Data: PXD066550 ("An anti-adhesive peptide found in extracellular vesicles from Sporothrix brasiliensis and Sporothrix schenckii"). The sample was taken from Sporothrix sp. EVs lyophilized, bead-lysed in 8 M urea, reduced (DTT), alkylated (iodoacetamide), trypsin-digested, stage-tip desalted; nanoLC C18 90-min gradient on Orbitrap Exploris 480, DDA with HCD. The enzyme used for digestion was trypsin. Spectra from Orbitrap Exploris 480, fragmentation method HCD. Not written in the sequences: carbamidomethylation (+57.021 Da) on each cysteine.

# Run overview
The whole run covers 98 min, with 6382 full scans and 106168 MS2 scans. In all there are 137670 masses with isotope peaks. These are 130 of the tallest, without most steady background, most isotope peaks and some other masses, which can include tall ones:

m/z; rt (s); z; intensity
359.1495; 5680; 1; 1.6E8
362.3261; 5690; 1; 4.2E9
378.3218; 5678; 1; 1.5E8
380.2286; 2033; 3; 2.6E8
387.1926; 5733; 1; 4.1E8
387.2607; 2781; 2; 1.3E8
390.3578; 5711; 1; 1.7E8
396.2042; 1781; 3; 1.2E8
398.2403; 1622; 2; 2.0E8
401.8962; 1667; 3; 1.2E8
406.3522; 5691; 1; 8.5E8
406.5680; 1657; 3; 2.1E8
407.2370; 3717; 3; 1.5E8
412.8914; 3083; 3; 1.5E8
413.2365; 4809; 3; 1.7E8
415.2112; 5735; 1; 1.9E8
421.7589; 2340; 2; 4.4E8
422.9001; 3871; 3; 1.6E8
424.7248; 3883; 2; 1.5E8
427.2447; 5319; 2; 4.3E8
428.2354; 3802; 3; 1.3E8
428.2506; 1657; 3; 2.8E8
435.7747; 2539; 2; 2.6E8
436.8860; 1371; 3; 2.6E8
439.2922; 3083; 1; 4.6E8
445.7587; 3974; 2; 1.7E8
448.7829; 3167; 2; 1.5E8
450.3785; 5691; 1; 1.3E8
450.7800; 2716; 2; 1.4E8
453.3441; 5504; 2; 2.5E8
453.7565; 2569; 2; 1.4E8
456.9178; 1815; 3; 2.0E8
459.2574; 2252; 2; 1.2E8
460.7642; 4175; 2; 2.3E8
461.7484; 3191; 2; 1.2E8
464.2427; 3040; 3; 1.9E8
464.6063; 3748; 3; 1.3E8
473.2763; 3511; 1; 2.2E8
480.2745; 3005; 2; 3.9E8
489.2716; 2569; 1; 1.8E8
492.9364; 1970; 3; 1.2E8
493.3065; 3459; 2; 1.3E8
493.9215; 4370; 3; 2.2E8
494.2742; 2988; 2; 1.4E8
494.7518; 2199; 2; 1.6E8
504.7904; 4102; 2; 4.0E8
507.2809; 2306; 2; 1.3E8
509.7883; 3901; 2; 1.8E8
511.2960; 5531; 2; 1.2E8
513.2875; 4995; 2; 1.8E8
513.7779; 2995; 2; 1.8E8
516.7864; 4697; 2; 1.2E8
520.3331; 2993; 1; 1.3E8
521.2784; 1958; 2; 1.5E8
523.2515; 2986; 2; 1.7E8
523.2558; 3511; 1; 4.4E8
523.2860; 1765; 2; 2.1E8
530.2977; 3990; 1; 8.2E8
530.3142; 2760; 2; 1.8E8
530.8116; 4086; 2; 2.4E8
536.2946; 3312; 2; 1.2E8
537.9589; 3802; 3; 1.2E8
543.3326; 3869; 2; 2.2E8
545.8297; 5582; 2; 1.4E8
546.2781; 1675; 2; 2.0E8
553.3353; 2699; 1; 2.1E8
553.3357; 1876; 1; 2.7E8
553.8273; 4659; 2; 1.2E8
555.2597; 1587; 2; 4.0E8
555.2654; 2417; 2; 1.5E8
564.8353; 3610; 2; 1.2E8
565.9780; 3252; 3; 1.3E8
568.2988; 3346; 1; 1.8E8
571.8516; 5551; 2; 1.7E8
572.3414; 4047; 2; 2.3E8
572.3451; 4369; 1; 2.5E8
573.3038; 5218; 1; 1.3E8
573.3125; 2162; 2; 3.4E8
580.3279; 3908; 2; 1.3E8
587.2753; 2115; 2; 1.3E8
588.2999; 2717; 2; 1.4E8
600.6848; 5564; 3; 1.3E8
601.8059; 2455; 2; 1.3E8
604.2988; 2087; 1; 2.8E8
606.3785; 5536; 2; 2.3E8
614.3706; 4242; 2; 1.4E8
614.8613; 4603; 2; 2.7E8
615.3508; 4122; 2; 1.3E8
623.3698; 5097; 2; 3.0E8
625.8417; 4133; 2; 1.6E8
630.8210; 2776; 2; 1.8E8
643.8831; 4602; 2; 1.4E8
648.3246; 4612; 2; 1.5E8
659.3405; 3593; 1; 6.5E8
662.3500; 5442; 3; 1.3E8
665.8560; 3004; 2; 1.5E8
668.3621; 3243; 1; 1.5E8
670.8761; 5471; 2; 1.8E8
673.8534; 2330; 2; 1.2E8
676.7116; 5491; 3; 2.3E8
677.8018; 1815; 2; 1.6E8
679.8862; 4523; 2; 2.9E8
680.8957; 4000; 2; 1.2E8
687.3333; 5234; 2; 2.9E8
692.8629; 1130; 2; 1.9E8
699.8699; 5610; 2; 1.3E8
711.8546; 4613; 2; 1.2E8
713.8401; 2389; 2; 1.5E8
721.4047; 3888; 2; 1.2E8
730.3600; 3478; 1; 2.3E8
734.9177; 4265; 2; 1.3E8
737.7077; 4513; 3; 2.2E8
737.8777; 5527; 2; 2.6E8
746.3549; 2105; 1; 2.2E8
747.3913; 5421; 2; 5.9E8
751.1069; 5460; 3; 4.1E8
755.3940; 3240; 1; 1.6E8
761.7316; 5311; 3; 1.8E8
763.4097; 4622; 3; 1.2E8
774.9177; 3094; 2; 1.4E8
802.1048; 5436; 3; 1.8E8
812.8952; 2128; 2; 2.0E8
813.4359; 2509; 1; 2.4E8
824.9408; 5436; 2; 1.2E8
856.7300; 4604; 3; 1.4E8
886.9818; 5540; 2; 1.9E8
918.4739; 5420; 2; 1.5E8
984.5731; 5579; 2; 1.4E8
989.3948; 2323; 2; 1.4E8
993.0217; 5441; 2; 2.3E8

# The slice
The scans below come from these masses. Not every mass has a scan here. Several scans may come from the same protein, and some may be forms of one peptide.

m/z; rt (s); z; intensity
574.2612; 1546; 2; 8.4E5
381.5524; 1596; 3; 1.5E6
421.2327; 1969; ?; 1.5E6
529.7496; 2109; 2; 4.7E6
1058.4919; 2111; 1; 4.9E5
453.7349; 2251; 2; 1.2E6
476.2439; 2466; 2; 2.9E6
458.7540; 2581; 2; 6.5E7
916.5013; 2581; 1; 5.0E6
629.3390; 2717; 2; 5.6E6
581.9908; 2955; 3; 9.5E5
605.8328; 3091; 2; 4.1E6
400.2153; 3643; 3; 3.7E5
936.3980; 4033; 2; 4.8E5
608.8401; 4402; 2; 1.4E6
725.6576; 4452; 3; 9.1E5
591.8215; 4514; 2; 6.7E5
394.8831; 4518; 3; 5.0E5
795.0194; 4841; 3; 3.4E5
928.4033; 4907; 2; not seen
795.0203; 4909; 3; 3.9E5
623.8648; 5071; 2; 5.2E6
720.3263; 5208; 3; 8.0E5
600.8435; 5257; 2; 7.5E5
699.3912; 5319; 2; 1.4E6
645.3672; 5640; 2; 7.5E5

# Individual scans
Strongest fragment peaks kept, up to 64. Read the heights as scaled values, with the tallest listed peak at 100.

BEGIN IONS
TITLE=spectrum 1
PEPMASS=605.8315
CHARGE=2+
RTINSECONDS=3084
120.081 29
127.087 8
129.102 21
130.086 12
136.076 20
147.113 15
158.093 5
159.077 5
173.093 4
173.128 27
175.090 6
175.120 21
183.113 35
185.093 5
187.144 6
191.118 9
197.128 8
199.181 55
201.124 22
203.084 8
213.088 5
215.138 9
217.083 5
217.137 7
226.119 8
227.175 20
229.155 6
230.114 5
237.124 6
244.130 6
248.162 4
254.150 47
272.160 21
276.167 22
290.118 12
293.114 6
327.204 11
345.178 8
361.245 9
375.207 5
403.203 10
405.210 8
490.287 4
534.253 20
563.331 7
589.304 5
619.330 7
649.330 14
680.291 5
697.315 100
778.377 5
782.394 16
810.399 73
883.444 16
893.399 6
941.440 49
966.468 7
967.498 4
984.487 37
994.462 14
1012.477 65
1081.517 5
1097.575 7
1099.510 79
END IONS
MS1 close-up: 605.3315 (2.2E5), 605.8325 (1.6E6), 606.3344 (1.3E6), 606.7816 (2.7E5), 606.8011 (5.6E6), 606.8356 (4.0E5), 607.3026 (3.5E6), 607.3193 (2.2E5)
Marked peaks: 147.113 = y1; 361.245 = y3; 490.287 = y4; 619.330 = y5; 782.394 = y6; 883.444 = y7; 984.487 = y8; 1097.575 = y9; 227.175 = b2; 129.102 = y1-H2O; 130.086 = y1-NH3; 199.181 = a2; 136.076 = Imm-Y
Peptide: ILTTYEETLK (almost certain)
From: Peptide alpha-N-acetyltransferase (SEPCBS57363_003218, A0ABP0DK91, Sporothrix epigloea)

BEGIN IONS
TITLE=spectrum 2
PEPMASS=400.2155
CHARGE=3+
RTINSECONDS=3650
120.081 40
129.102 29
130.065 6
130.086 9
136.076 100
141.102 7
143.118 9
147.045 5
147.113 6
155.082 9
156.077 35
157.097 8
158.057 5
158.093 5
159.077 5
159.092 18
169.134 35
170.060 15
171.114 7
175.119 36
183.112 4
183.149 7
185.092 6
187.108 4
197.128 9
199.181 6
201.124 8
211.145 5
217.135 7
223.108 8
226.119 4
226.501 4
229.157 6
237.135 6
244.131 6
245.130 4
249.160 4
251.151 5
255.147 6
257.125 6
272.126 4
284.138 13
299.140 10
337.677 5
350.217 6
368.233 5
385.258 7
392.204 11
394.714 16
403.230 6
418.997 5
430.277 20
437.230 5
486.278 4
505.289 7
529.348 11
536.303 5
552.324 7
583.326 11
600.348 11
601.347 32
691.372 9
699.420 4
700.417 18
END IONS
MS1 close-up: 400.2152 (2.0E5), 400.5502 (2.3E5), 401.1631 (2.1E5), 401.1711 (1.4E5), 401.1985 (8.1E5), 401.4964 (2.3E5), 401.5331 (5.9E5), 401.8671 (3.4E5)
Marked peaks: 175.119 = y1; 403.230 = y3; 552.324 = b4; 158.093 = y1-NH3; 120.081 = Imm-F; 136.076 = Imm-Y
Peptide: KYLFPM[Oxidation]LDR (highly likely)
From: Peptide alpha-N-acetyltransferase (SEPCBS57363_003218, A0ABP0DK91, Sporothrix epigloea)

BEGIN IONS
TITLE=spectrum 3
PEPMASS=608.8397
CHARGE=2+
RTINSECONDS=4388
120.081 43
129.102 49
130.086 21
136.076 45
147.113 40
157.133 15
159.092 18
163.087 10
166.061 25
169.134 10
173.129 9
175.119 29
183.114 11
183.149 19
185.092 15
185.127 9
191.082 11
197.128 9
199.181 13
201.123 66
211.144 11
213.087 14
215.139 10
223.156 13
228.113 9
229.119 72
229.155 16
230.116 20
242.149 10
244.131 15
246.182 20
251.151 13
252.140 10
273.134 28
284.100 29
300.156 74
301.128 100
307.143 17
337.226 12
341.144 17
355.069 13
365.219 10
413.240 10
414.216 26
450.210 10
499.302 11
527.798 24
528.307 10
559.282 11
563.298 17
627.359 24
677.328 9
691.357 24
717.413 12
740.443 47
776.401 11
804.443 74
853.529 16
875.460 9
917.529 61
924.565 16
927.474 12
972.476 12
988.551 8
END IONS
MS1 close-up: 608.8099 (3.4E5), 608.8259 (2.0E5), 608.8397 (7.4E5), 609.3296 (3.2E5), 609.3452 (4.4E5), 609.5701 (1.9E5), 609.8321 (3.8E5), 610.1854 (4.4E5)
Marked peaks: 175.119 = y1; 450.210 = y3; 563.298 = y4; 691.357 = y5; 804.443 = y6; 917.529 = y7; 988.551 = y8; 229.119 = b2; 300.156 = b3; 413.240 = b4; 499.302 = y4-CH4SO; 627.359 = y5-CH4SO; 740.443 = y6-CH4SO; 853.529 = y7-CH4SO; 924.565 = y8-CH4SO; 201.123 = a2
Peptide: DLAILQIQM[Oxidation]R (almost certain)
From: Peptide alpha-N-acetyltransferase (SEPCBS57363_003218, A0ABP0DK91, Sporothrix epigloea)

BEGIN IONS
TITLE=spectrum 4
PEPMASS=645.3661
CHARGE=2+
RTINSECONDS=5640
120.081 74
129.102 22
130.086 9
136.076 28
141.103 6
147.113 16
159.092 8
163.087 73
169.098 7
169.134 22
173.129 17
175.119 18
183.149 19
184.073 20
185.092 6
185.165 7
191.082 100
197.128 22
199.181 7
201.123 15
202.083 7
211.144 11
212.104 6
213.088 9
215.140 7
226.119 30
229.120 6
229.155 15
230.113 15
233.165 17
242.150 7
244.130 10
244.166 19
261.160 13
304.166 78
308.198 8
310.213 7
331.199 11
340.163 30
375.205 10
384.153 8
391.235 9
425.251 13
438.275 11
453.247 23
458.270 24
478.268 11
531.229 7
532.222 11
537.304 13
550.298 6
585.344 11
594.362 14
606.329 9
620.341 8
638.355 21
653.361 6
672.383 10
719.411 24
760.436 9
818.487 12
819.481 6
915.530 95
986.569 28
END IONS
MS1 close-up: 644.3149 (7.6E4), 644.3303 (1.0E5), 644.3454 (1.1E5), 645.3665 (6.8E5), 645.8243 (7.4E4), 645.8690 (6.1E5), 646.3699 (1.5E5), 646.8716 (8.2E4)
Marked peaks: 147.113 = y1; 244.166 = y2; 331.199 = y3; 478.268 = y4; 606.329 = y5; 719.411 = y6; 818.487 = y7; 915.530 = y8; 458.270 = y8(2+); 986.569 = y9; 191.082 = b1; 304.166 = b2; 375.205 = b3; 129.102 = y1-H2O; 130.086 = y1-NH3; 163.087 = a1; 141.103 = int AP-CO; 169.098 = int AP; 169.134 = int PV-CO; 185.092 = int SP; 197.128 = int PV; 242.150 = int LQ; 310.213 = int PVL; 438.275 = int PVLQ; 585.344 = int PVLQF; 120.081 = Imm-F
Peptide: [Carbamyl]-FIAPVLQFSPK (highly likely)
From: Peptide alpha-N-acetyltransferase (SEPCBS57363_003218, A0ABP0DK91, Sporothrix epigloea)

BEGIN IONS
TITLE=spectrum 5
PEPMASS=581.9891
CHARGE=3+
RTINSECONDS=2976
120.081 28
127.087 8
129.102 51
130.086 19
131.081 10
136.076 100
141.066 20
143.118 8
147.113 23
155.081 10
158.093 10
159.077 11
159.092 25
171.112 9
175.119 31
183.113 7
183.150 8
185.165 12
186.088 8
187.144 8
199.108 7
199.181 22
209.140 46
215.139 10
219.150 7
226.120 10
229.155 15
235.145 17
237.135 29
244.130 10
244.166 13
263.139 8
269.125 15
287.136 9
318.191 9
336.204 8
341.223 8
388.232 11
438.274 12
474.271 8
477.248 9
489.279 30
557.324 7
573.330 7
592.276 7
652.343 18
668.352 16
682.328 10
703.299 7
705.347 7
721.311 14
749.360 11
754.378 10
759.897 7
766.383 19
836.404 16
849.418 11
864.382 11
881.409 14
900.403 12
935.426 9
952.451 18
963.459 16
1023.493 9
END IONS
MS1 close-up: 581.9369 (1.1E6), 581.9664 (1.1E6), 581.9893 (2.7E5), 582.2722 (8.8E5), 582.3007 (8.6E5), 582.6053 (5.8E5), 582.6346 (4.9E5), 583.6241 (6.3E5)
Marked peaks: 147.113 = y1; 244.166 = y2; 341.223 = y3; 171.112 = y3(2+); 438.274 = y4; 129.102 = y1-H2O; 130.086 = y1-NH3; 199.181 = a2; 136.076 = Imm-Y
Peptide: ILTTYEETLKNPPPK (highly likely)
From: a variant or close relative of Peptide alpha-N-acetyltransferase (SEPCBS57363_003218, A0ABP0DK91, Sporothrix epigloea)

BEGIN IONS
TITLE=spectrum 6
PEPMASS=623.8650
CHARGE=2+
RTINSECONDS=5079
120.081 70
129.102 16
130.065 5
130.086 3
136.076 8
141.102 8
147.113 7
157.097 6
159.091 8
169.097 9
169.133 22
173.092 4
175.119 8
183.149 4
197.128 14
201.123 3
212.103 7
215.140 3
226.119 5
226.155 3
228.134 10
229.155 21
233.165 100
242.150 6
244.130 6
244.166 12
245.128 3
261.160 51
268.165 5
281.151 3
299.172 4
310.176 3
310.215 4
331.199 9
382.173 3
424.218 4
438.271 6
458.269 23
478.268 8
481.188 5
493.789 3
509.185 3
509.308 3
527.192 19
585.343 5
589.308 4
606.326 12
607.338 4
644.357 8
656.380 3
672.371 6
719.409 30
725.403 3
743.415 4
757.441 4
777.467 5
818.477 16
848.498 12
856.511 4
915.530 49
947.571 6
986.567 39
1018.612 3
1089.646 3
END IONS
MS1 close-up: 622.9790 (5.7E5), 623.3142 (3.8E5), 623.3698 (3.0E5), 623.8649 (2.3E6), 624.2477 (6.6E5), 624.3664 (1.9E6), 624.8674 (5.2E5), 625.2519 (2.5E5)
Compared with scan 4, the neutral mass is about 43.00 Da lighter. Recurring here: that scan's y3, y4, y5, y6, y7, y8, y8(2+) and y9. Moved by the same mass: scan 4's b2 to 261.160.
Marked peaks: 147.113 = y1; 244.166 = y2; 331.199 = y3; 478.268 = y4; 606.326 = y5; 719.409 = y6; 818.477 = y7; 915.530 = y8; 458.269 = y8(2+); 986.567 = y9; 493.789 = y9(2+); 261.160 = b2; 129.102 = y1-H2O; 130.086 = y1-NH3; 226.155 = y2-H2O; 233.165 = a2; 141.102 = int AP-CO; 169.097 = int AP; 169.133 = int PV-CO; 197.128 = int PV; 242.150 = int LQ; 268.165 = int APV; 310.215 = int PVL; 438.271 = int PVLQ; 585.343 = int PVLQF; 672.371 = int PVLQFS; 120.081 = Imm-F
Peptide: FIAPVLQFSPK (almost certain)
From: Peptide alpha-N-acetyltransferase (SEPCBS57363_003218, A0ABP0DK91, Sporothrix epigloea)

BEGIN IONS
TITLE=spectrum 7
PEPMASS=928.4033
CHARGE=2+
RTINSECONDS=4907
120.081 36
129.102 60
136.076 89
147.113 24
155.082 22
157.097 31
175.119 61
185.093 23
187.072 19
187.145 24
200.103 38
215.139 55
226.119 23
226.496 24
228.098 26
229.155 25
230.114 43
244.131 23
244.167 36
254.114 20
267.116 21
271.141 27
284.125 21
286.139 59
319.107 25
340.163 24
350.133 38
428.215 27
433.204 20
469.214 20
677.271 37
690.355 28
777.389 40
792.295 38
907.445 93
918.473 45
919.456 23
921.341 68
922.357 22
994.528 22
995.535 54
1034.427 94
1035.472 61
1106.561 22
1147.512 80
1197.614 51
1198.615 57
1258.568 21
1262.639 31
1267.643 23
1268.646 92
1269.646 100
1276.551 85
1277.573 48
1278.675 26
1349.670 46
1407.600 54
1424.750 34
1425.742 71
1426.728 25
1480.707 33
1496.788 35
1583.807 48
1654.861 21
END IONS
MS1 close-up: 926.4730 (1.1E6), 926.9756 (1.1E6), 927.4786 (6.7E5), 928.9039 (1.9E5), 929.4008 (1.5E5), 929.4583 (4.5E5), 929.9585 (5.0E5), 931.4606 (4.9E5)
Marked peaks: 175.119 = y1; 433.204 = y3; 677.271 = y5; 792.295 = y6; 921.341 = y7; 1034.427 = y8; 1147.512 = y9; 1276.551 = y10; 1407.600 = y11; 157.097 = b2; 286.139 = b3; 129.102 = a2; 350.133 = int GEY; 136.076 = Imm-Y
Peptide: VGEYMELLEDEDEER (almost certain)
From: 60S ribosomal protein L5 (RPL5, A0ABP0DZB0, Sporothrix epigloea)

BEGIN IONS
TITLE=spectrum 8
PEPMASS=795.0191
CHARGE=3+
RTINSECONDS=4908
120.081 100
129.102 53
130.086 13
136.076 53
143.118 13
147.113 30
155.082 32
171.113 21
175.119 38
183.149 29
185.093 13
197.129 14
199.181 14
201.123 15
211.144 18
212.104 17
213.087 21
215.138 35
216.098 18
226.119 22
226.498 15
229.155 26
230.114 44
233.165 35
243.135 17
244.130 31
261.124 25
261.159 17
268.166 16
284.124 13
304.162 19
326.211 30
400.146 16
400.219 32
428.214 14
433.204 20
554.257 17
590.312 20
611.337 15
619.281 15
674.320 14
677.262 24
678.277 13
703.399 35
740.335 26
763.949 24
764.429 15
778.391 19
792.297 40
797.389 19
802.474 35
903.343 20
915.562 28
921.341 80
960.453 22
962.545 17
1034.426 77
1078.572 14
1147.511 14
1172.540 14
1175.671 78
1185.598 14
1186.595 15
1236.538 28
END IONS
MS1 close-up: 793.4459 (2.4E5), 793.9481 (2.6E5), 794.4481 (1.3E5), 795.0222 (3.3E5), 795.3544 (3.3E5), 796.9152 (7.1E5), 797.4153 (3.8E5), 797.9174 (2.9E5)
Relative to scan 7, the neutral mass is about 527.24 Da heavier. The peaks in common include that scan's y1, y3, y6, y7, y8 and y9.
Marked peaks: 175.119 = y1; 304.162 = y2; 433.204 = y3; 792.297 = y6; 921.341 = y7; 1034.426 = y8; 1147.511 = y9; 554.257 = b10(2+); 1236.538 = b11; 903.343 = y7-H2O; 136.076 = Imm-Y
Peptide: IYGGHVGEYMELLEDEDEER (highly likely)
From: 60S ribosomal protein L5 (RPL5, A0ABP0DZB0, Sporothrix epigloea)

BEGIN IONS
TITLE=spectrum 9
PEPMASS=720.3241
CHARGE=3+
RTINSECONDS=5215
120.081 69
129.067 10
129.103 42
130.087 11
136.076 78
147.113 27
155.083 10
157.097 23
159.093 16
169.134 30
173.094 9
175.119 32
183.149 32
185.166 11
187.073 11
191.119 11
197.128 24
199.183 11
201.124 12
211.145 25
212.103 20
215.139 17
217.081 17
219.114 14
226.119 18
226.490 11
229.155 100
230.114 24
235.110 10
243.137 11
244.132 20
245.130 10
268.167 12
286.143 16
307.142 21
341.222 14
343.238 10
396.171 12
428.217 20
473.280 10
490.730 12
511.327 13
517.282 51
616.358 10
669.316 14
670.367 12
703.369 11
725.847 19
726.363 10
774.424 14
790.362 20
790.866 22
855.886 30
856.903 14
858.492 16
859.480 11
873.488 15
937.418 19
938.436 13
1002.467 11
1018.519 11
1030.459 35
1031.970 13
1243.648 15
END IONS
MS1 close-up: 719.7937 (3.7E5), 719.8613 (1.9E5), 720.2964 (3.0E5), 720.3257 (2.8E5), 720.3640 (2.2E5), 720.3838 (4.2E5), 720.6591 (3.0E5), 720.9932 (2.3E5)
Against scan 7, the neutral mass is about 303.16 Da heavier. Shared peaks include that scan's b2, b3 and y1.
Marked peaks: 175.119 = y1; 490.730 = y7(2+); 725.847 = y11(2+); 790.362 = y12(2+); 855.886 = y13(2+); 937.418 = y14(2+); 1030.459 = y16(2+); 157.097 = b2; 286.143 = b3; 129.103 = a2; 120.081 = Imm-F; 136.076 = Imm-Y; 790.866 = y12(2+) isotope
Peptide: VGEYMELLEDEDEERFR (almost certain)
From: 60S ribosomal protein L5 (RPL5, A0ABP0DZB0, Sporothrix epigloea)

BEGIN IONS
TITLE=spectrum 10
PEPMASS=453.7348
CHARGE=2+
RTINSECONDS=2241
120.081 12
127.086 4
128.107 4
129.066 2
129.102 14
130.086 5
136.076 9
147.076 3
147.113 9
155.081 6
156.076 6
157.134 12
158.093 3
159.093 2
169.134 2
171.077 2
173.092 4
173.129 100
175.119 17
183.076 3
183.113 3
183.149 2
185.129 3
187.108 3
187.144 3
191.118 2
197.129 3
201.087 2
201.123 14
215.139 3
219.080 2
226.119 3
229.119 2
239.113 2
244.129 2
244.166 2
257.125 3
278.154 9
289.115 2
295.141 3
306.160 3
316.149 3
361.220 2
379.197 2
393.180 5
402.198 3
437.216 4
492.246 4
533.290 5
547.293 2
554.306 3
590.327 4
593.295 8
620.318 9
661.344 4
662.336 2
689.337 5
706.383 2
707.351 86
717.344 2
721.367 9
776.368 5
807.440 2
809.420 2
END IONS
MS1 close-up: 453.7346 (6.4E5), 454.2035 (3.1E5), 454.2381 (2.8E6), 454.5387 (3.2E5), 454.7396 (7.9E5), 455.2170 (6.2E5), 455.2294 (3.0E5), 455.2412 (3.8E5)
Marked peaks: 147.113 = y1; 278.154 = y2; 393.180 = y3; 492.246 = y4; 593.295 = y5; 706.383 = y6; 201.087 = b2; 129.102 = y1-H2O; 130.086 = y1-NH3; 183.076 = b2-H2O; 173.092 = a2
Peptide: EALTVDMK (highly likely)
From: Peptide alpha-N-acetyltransferase (SEPCBS57363_003218, A0ABP0DK91, Sporothrix epigloea)

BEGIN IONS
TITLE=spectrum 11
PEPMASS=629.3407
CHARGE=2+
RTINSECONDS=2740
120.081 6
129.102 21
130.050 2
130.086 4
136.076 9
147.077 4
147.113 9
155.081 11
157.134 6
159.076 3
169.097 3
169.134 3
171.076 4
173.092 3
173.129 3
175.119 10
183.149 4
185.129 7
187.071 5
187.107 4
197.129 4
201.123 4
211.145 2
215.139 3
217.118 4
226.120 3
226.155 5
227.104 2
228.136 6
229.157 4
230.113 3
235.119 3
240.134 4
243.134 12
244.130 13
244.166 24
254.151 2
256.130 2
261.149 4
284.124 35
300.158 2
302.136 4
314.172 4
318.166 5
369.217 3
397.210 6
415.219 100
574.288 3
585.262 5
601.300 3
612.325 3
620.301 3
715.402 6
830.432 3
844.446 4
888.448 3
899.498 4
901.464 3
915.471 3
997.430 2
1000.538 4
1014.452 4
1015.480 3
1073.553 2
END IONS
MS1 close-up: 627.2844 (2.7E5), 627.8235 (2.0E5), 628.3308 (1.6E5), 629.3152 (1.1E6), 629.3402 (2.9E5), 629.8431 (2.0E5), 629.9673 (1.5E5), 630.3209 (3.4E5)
Marked peaks: 147.113 = y1; 715.402 = y7; 830.432 = y8; 901.464 = y9; 1073.553 = y11; 185.129 = b2; 129.102 = y1-H2O; 130.086 = y1-NH3; 157.134 = a2
Peptide: LAATADPLGEATK (highly likely)
From: a variant or close relative of Peptide alpha-N-acetyltransferase (SEPCBS57363_003218, A0ABP0DK91, Sporothrix epigloea)

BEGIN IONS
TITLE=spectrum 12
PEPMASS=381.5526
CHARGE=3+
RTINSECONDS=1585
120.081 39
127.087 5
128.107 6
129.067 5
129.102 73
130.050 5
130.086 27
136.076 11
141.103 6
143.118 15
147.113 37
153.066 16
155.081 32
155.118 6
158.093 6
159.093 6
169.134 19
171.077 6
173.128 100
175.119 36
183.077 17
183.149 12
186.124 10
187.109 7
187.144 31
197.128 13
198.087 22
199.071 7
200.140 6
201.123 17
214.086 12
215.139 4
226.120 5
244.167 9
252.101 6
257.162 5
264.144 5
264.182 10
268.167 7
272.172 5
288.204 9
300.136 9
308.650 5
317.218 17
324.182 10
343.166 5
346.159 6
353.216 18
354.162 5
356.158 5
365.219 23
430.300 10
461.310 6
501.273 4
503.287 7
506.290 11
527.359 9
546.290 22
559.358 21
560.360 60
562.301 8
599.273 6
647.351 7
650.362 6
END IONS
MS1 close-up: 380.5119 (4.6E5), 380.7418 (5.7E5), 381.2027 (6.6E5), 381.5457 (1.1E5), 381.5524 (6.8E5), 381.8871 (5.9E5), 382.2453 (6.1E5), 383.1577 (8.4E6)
Marked peaks: 147.113 = y1; 317.218 = y3; 430.300 = y4; 527.359 = y5; 264.182 = y5(2+); 129.102 = b2(2+); 501.273 = b4; 308.650 = b5(2+); 130.086 = y1-NH3; 599.273 = b5-NH3; 300.136 = b5-NH3(2+); 268.167 = int PLG
Peptide: KKDEDPLGLK (almost certain)
From: Peptide alpha-N-acetyltransferase (SEPCBS57363_003218, A0ABP0DK91, Sporothrix epigloea)

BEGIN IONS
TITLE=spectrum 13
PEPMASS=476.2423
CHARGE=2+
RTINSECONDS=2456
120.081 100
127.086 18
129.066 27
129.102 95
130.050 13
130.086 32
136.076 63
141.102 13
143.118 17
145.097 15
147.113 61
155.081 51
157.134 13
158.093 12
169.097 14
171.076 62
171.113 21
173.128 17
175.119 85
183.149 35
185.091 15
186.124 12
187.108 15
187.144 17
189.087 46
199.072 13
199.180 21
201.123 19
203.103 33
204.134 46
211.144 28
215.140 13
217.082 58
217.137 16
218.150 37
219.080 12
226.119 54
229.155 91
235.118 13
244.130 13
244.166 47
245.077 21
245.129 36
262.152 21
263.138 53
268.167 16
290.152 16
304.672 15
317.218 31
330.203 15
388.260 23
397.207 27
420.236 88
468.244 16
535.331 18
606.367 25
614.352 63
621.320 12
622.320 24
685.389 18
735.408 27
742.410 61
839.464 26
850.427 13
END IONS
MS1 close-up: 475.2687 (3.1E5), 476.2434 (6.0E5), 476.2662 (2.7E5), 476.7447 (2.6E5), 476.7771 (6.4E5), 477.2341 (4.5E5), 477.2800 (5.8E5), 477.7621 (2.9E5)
Marked peaks: 147.113 = y1; 204.134 = y2; 317.218 = y3; 388.260 = y4; 535.331 = y5; 268.167 = y5(2+); 606.367 = y6; 735.408 = y7; 850.427 = y8; 217.082 = b2; 129.102 = y1-H2O; 130.086 = y1-NH3; 186.124 = y2-H2O; 187.108 = y2-NH3; 199.072 = b2-H2O; 189.087 = a2; 290.152 = int AFA; 120.081 = Imm-F
Peptide: TDEAFALGK (almost certain)
From: Peptide alpha-N-acetyltransferase (SEPCBS57363_003218, A0ABP0DK91, Sporothrix epigloea)

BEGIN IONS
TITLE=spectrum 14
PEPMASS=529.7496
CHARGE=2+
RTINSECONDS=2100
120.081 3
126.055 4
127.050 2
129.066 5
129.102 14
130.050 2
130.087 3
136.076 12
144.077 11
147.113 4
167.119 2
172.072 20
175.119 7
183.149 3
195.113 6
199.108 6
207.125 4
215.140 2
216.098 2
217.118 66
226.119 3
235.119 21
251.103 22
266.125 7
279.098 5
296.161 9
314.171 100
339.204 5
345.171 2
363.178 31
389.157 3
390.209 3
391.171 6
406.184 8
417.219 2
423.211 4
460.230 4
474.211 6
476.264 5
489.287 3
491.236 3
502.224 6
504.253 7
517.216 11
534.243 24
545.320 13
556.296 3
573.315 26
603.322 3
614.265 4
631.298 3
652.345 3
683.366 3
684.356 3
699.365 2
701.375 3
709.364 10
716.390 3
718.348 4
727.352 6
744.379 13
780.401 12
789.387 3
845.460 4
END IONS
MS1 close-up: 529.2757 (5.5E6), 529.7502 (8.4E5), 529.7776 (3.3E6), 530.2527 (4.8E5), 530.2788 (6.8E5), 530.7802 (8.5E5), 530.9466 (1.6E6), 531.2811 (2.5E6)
Marked peaks: 175.119 = y1; 390.209 = y3; 652.345 = y5; 709.364 = y6; 780.401 = y7; 279.098 = b2; 251.103 = a2; 136.076 = Imm-Y
Peptide: DYAGYVQSR (highly likely)
From: Peptide alpha-N-acetyltransferase (SEPCBS57363_003218, A0ABP0DK91, Sporothrix epigloea)

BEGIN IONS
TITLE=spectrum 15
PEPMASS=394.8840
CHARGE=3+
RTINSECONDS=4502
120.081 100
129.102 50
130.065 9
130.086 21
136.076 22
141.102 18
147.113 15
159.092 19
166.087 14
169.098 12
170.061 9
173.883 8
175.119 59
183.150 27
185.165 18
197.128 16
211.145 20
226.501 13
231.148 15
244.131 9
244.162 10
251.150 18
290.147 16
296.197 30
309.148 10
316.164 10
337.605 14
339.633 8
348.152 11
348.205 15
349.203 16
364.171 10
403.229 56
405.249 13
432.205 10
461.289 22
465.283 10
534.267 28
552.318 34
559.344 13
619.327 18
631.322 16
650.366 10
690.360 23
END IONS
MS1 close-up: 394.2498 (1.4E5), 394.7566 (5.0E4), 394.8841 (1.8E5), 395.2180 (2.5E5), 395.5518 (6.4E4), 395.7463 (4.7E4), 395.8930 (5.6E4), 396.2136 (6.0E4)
Against scan 2, the neutral mass is about 15.99 Da lighter. Shared peaks include that scan's b4, y1 and y3.
Marked peaks: 175.119 = y1; 290.147 = y2; 403.229 = y3; 534.267 = y4; 631.322 = y5; 316.164 = y5(2+); 405.249 = b3; 552.318 = b4; 120.081 = Imm-F; 136.076 = Imm-Y
Peptide: KYLFPMLDR (almost certain)
From: Peptide alpha-N-acetyltransferase (SEPCBS57363_003218, A0ABP0DK91, Sporothrix epigloea)

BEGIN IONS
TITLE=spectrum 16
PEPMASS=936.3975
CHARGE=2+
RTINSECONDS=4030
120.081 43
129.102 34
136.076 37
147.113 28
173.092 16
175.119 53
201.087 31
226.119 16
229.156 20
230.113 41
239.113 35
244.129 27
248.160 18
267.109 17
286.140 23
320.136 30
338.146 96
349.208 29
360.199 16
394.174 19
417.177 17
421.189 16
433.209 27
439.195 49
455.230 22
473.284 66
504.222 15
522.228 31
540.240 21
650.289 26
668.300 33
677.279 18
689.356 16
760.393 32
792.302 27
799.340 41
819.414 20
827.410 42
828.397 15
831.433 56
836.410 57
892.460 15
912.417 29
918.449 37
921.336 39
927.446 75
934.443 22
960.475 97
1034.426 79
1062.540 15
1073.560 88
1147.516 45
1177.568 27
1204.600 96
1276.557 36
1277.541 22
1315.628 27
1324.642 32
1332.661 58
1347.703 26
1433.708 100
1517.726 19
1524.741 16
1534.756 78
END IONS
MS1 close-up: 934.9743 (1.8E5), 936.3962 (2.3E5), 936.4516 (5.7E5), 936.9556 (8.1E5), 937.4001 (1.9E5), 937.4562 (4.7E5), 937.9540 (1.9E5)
Compared with scan 7, the neutral mass is about 15.99 Da heavier. Recurring here: scan 7's y1, y3, y5, y6, y7, y8, y9 and y10.
Marked peaks: 175.119 = y1; 433.209 = y3; 677.279 = y5; 792.302 = y6; 921.336 = y7; 1034.426 = y8; 1147.516 = y9; 1276.557 = y10; 286.140 = b3; 129.102 = a2; 136.076 = Imm-Y
Peptide: VGEYM[Oxidation]ELLEDEDEER (almost certain)
From: 60S ribosomal protein L5 (RPL5, A0ABP0DZB0, Sporothrix epigloea)

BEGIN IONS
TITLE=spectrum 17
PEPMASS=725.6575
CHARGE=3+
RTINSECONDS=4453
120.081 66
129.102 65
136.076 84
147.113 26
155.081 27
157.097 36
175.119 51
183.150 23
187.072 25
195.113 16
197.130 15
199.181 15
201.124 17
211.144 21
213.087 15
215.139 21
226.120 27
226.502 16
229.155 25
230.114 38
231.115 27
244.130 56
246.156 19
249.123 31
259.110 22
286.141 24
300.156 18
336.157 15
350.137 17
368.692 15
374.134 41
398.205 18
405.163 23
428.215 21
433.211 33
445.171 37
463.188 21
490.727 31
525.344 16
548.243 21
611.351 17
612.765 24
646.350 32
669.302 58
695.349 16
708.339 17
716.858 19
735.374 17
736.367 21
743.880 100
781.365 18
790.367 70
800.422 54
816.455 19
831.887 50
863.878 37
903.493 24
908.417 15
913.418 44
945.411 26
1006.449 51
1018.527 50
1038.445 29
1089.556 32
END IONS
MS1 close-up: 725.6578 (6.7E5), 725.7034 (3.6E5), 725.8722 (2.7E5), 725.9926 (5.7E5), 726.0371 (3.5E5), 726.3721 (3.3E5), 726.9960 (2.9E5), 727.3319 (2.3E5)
Relative to scan 9, the neutral mass is about 16.00 Da heavier. Recurring here: scan 9's b2, b3, y1, y7(2+) and y12(2+). Shifted by that mass, divided by the ion's charge: that scan's y13(2+) to 863.878, y14(2+) to 945.411, y16(2+) to 1038.445.
Marked peaks: 175.119 = y1; 736.367 = y5; 368.692 = y5(2+); 490.727 = y7(2+); 548.243 = y8(2+); 612.765 = y9(2+); 669.302 = y10(2+); 790.367 = y12(2+); 863.878 = y13(2+); 945.411 = y14(2+); 1038.445 = y16(2+); 157.097 = b2; 286.141 = b3; 781.365 = y12-H2O(2+); 831.887 = y13-CH4SO(2+); 913.418 = y14-CH4SO(2+); 1006.449 = y16-CH4SO(2+); 129.102 = a2; 350.137 = int GEY; 120.081 = Imm-F; 136.076 = Imm-Y
Peptide: VGEYM[Oxidation]ELLEDEDEERFR (almost certain)
From: 60S ribosomal protein L5 (RPL5, A0ABP0DZB0, Sporothrix epigloea)

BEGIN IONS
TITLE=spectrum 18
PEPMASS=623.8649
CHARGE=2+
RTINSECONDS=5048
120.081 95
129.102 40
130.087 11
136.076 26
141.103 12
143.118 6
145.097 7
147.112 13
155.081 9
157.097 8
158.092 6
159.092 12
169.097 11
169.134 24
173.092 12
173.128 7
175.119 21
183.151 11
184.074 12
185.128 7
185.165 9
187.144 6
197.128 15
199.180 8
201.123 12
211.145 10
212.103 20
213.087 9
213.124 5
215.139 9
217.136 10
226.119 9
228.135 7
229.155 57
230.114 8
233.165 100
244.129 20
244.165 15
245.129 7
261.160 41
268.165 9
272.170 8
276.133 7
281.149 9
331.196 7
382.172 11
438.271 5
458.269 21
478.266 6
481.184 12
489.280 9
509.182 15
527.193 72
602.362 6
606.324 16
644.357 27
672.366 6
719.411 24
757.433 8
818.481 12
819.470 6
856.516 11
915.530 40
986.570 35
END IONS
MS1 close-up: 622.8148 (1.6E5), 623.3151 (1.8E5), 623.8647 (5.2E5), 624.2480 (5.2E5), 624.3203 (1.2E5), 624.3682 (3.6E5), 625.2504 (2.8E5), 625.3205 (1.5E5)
The same precursor as scan 6. Shared peaks include scan 6's y3, y4, y5, y6, y7, y8, y8(2+) and y9.
Marked peaks: 147.112 = y1; 244.165 = y2; 331.196 = y3; 478.266 = y4; 606.324 = y5; 719.411 = y6; 818.481 = y7; 915.530 = y8; 458.269 = y8(2+); 986.570 = y9; 261.160 = b2; 129.102 = y1-H2O; 130.087 = y1-NH3; 233.165 = a2; 268.165 = int APV; 438.271 = int PVLQ; 120.081 = Imm-F
Peptide: FIAPVLQFSPK (almost certain)
From: Peptide alpha-N-acetyltransferase (SEPCBS57363_003218, A0ABP0DK91, Sporothrix epigloea)

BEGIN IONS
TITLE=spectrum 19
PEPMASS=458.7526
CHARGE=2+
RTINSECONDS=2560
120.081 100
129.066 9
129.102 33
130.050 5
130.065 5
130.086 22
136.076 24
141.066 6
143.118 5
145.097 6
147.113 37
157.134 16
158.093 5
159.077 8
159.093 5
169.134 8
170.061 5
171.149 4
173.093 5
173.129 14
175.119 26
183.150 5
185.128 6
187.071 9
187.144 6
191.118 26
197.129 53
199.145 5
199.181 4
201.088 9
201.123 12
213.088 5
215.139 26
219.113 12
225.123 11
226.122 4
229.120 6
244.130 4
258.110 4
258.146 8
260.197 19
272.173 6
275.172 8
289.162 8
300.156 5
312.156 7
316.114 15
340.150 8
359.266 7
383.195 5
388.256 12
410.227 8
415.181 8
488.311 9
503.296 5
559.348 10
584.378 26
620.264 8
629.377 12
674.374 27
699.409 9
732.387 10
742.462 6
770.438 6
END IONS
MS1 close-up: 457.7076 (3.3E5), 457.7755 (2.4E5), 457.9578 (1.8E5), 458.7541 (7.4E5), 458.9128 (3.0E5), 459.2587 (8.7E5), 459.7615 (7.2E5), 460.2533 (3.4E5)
Marked peaks: 147.113 = y1; 260.197 = y2; 359.266 = y3; 488.311 = y4; 559.348 = y5; 674.374 = y6; 129.102 = y1-H2O; 130.086 = y1-NH3; 770.438 = y7-NH3; 225.123 = b2-H2O; 340.150 = b3-H2O; 215.139 = a2; 300.156 = int LDA; 316.114 = int DAE; 415.181 = int DAEV
Peptide: ELDAEVLK (almost certain)
From: 60S ribosomal protein L5 (RPL5, A0ABP0DZB0, Sporothrix epigloea)

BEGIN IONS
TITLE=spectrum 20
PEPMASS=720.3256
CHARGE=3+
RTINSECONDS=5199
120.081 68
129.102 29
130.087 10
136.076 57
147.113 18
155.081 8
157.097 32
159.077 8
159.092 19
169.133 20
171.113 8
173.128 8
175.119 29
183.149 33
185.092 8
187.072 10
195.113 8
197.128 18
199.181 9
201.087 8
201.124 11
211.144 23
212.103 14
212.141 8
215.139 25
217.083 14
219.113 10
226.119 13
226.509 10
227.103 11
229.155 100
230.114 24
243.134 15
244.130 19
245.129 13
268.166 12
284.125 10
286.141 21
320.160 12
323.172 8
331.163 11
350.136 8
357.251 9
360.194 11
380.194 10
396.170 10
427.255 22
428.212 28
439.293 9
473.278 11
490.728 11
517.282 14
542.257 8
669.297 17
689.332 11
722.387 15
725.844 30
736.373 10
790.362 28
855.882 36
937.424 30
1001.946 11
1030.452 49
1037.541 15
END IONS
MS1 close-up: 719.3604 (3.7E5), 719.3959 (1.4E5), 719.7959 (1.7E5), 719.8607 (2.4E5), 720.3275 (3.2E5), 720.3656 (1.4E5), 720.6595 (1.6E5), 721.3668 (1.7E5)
Same precursor as scan 9 and at about the same time. Recurring here: scan 9's b3, y1, y7(2+), y11(2+), y12(2+), y13(2+), y14(2+) and y16(2+).
Marked peaks: 175.119 = y1; 736.373 = y5; 490.728 = y7(2+); 669.297 = y10(2+); 725.844 = y11(2+); 790.362 = y12(2+); 855.882 = y13(2+); 937.424 = y14(2+); 1001.946 = y15(2+); 1030.452 = y16(2+); 157.097 = b2; 286.141 = b3; 129.102 = a2; 350.136 = int GEY; 120.081 = Imm-F; 136.076 = Imm-Y
Peptide: VGEYMELLEDEDEERFR (almost certain)
From: 60S ribosomal protein L5 (RPL5, A0ABP0DZB0, Sporothrix epigloea)

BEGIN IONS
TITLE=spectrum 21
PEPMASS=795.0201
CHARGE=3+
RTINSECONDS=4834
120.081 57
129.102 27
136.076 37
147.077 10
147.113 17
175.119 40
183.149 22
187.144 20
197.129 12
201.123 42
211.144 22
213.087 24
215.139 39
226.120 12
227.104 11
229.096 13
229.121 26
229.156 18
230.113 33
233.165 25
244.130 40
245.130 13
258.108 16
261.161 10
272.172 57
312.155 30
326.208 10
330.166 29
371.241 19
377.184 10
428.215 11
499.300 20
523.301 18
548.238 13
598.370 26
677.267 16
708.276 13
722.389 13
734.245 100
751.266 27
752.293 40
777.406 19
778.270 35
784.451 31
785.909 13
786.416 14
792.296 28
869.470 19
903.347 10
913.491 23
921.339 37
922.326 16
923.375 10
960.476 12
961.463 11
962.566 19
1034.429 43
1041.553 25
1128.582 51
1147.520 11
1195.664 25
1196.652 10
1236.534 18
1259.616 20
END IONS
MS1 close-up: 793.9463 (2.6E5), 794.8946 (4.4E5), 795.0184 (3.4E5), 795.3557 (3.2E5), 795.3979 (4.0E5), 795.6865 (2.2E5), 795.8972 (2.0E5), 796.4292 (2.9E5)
The same precursor as scan 8. Recurring here: scan 8's b11, y1, y6, y7, y8 and y9.
Marked peaks: 175.119 = y1; 548.238 = y4; 677.267 = y5; 792.296 = y6; 921.339 = y7; 1034.429 = y8; 1147.520 = y9; 1236.534 = b11; 903.347 = y7-H2O; 136.076 = Imm-Y
Peptide: IYGGHVGEYMELLEDEDEER (highly likely)
From: 60S ribosomal protein L5 (RPL5, A0ABP0DZB0, Sporothrix epigloea)

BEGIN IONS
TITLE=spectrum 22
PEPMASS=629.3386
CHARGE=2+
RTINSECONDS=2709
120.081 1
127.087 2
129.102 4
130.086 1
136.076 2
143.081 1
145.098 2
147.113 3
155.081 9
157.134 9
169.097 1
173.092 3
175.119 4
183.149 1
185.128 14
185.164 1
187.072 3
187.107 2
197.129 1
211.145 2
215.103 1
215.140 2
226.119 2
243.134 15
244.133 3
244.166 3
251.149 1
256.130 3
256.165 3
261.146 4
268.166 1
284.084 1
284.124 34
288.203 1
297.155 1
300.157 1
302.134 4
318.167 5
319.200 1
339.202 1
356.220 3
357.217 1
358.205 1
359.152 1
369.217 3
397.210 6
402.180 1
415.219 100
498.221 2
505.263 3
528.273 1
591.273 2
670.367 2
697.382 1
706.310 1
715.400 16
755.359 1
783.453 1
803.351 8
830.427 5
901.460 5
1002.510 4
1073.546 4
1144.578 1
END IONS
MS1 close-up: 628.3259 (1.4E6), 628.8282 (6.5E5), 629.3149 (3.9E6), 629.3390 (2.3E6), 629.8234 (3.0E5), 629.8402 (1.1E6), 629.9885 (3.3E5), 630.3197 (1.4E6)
The same precursor as scan 11. Shared peaks include scan 11's b2, y1, y7, y8, y9 and y11.
Marked peaks: 147.113 = y1; 319.200 = y3; 505.263 = y5; 715.400 = y7; 358.205 = y7(2+); 830.427 = y8; 901.460 = y9; 1002.510 = y10; 1073.546 = y11; 1144.578 = y12; 185.128 = b2; 256.165 = b3; 357.217 = b4; 129.102 = y1-H2O; 130.086 = y1-NH3; 697.382 = y7-H2O; 528.273 = y11-H2O(2+); 339.202 = b4-H2O; 157.134 = a2; 268.166 = int PLG; 284.124 = int ADP; 300.157 = int LGE; 302.134 = int EAT; 397.210 = int ADPL
Peptide: LAATADPLGEATK (almost certain)
From: a variant or close relative of Peptide alpha-N-acetyltransferase (SEPCBS57363_003218, A0ABP0DK91, Sporothrix epigloea)

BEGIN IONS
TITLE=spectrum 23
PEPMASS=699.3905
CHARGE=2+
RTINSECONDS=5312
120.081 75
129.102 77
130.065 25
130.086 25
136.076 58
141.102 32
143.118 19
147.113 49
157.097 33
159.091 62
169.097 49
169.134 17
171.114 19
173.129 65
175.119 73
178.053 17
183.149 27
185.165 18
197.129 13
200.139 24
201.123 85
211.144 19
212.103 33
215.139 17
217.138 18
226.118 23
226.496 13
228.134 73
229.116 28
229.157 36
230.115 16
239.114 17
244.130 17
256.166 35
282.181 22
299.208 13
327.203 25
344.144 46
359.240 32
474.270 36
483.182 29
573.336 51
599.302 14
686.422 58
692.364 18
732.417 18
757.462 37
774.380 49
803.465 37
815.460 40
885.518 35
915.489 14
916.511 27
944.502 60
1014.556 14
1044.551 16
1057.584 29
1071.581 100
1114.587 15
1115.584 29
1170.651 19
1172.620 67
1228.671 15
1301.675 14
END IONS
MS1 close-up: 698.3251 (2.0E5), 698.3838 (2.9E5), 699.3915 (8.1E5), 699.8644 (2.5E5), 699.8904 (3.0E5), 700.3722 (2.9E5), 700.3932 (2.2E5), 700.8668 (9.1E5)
Marked peaks: 175.119 = y1; 359.240 = y3; 474.270 = y4; 573.336 = y5; 686.422 = y6; 757.462 = y7; 885.518 = y8; 1014.556 = y9; 1071.581 = y10; 1170.651 = y11; 228.134 = b3; 327.203 = b4; 200.139 = a3; 299.208 = a4
Peptide: GGIVGEQALVDALR (almost certain)
From: Glycerate dehydrogenase (SEUCBS140593_009794, A0ABP0D0C1, Sporothrix eucalyptigena)

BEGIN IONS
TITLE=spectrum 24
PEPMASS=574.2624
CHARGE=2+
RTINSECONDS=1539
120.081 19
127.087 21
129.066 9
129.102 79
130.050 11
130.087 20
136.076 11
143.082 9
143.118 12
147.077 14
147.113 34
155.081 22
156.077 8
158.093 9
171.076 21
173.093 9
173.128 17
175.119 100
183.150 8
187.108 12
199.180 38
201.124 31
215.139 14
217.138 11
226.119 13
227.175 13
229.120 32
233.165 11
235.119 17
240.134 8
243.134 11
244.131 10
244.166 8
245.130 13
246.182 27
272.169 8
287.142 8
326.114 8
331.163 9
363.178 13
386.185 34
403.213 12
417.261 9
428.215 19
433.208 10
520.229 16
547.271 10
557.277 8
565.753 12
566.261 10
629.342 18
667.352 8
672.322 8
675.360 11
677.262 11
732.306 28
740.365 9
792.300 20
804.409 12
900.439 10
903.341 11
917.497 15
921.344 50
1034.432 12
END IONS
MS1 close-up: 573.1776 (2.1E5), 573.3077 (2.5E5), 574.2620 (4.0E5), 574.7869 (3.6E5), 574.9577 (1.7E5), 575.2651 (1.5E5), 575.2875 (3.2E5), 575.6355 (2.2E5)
Compared with scan 7, this peptide measures about 708.28 Da lighter. Recurring here: that scan's y1, y3, y6, y7 and y8.
Marked peaks: 175.119 = y1; 433.208 = y3; 792.300 = y6; 921.344 = y7; 1034.432 = y8; 227.175 = b2; 158.093 = y1-NH3; 903.341 = y7-H2O; 199.180 = a2; 565.753 = precursor-NH3(2+)
Peptide: LLEDEDEER (almost certain)
From: 60S ribosomal protein L5 (RPL5, A0ABP0DZB0, Sporothrix epigloea)

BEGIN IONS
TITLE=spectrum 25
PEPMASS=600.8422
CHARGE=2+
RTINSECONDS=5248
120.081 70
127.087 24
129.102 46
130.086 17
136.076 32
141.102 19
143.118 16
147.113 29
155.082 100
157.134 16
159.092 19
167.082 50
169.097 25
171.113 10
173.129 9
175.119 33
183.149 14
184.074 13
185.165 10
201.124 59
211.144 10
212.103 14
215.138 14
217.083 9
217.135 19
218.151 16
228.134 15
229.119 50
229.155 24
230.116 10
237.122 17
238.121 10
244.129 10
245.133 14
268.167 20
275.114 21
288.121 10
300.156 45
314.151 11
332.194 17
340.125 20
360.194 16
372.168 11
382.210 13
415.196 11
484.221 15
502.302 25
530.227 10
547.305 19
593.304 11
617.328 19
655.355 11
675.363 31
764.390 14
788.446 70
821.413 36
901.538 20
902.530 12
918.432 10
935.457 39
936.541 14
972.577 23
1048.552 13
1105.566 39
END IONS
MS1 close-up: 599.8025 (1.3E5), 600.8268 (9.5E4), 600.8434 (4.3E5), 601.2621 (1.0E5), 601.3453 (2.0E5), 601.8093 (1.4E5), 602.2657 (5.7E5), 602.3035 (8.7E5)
Compared with scan 3, this peptide measures about 15.99 Da lighter. The peaks in common include that scan's b2, b3 and y1. Moved by the same mass: that scan's y4 to 547.305, y5 to 675.363, y6 to 788.446, y7 to 901.538, y8 to 972.577.
Marked peaks: 175.119 = y1; 547.305 = y4; 675.363 = y5; 788.446 = y6; 901.538 = y7; 972.577 = y8; 229.119 = b2; 300.156 = b3; 201.124 = a2
Peptide: DLAILQIQMR (almost certain)
From: Peptide alpha-N-acetyltransferase (SEPCBS57363_003218, A0ABP0DK91, Sporothrix epigloea)

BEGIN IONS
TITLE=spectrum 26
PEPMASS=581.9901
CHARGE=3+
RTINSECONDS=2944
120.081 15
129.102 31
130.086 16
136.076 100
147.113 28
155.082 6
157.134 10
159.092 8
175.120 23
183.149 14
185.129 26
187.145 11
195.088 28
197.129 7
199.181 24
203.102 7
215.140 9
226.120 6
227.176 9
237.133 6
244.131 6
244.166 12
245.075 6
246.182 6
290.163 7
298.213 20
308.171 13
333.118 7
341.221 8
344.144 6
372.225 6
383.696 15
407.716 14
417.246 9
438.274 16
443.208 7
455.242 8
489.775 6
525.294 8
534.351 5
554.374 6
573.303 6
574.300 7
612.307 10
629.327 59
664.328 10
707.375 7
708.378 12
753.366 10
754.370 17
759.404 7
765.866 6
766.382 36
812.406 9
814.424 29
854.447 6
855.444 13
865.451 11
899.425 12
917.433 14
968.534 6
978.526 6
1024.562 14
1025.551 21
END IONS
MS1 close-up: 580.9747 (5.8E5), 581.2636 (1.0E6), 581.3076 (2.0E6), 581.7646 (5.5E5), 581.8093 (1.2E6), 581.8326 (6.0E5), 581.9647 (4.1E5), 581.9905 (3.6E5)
Same precursor as scan 5. The peaks in common include scan 5's y1, y2, y3 and y4.
Marked peaks: 147.113 = y1; 244.166 = y2; 341.221 = y3; 438.274 = y4; 759.404 = y13(2+); 227.176 = b2; 129.102 = y1-H2O; 130.086 = y1-NH3; 199.181 = a2; 136.076 = Imm-Y
Peptide: ILTTYEETLKNPPPK (highly likely)
From: a variant or close relative of Peptide alpha-N-acetyltransferase (SEPCBS57363_003218, A0ABP0DK91, Sporothrix epigloea)
Likely co-fragmented peptide: HGIFPSNYVK (2+), giving 195.088 = b2; 246.182 = y2; 308.171 = b3; 455.242 = b4; 707.375 = y6; 854.447 = y7

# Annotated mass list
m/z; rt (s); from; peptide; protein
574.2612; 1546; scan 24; LLEDEDEER; RPL5
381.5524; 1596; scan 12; KKDEDPLGLK; Peptide alpha-N-acetyltransferase (A0ABP0DK91)
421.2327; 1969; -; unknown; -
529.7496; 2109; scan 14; DYAGYVQSR; Peptide alpha-N-acetyltransferase (A0ABP0DK91)
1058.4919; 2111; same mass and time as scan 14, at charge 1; DYAGYVQSR; Peptide alpha-N-acetyltransferase (A0ABP0DK91)
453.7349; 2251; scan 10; EALTVDMK; Peptide alpha-N-acetyltransferase (A0ABP0DK91)
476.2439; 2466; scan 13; TDEAFALGK; Peptide alpha-N-acetyltransferase (A0ABP0DK91)
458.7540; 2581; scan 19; ELDAEVLK; RPL5
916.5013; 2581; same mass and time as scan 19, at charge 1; ELDAEVLK; RPL5
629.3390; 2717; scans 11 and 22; LAATADPLGEATK; a variant or close relative of Peptide alpha-N-acetyltransferase (A0ABP0DK91)
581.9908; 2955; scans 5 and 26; ILTTYEETLKNPPPK; a variant or close relative of Peptide alpha-N-acetyltransferase (A0ABP0DK91)
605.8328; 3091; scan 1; ILTTYEETLK; Peptide alpha-N-acetyltransferase (A0ABP0DK91)
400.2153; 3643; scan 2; KYLFPM[Oxidation]LDR; Peptide alpha-N-acetyltransferase (A0ABP0DK91)
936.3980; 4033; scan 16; VGEYM[Oxidation]ELLEDEDEER; RPL5
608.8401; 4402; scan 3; DLAILQIQM[Oxidation]R; Peptide alpha-N-acetyltransferase (A0ABP0DK91)
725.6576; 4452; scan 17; VGEYM[Oxidation]ELLEDEDEERFR; RPL5
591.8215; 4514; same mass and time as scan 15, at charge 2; KYLFPMLDR; Peptide alpha-N-acetyltransferase (A0ABP0DK91)
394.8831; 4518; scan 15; KYLFPMLDR; Peptide alpha-N-acetyltransferase (A0ABP0DK91)
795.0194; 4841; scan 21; IYGGHVGEYMELLEDEDEER; RPL5
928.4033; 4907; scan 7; VGEYMELLEDEDEER; RPL5
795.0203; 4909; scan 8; IYGGHVGEYMELLEDEDEER; RPL5
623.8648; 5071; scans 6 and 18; FIAPVLQFSPK; Peptide alpha-N-acetyltransferase (A0ABP0DK91)
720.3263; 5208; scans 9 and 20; VGEYMELLEDEDEERFR; RPL5
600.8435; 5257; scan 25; DLAILQIQMR; Peptide alpha-N-acetyltransferase (A0ABP0DK91)
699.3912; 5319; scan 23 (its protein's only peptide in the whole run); GGIVGEQALVDALR; Glycerate dehydrogenase (A0ABP0D0C1) (rests on one peptide)
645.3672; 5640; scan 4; [Carbamyl]-FIAPVLQFSPK; Peptide alpha-N-acetyltransferase (A0ABP0DK91)

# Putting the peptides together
- Scans 1, 2, 3, 4, 5, 6, 10, 11, 12, 13, 14, 15, 18, 22, 25 and 26: 10 peptides of Peptide alpha-N-acetyltransferase (SEPCBS57363_003218, A0ABP0DK91, Sporothrix epigloea) or of its close relatives.
- Scans 7, 8, 9, 16, 17, 19, 20, 21 and 24: 5 peptides of 60S ribosomal protein L5 (RPL5, A0ABP0DZB0, Sporothrix epigloea). These scans cover residues 193-200 and 203-224 of its 302 residues.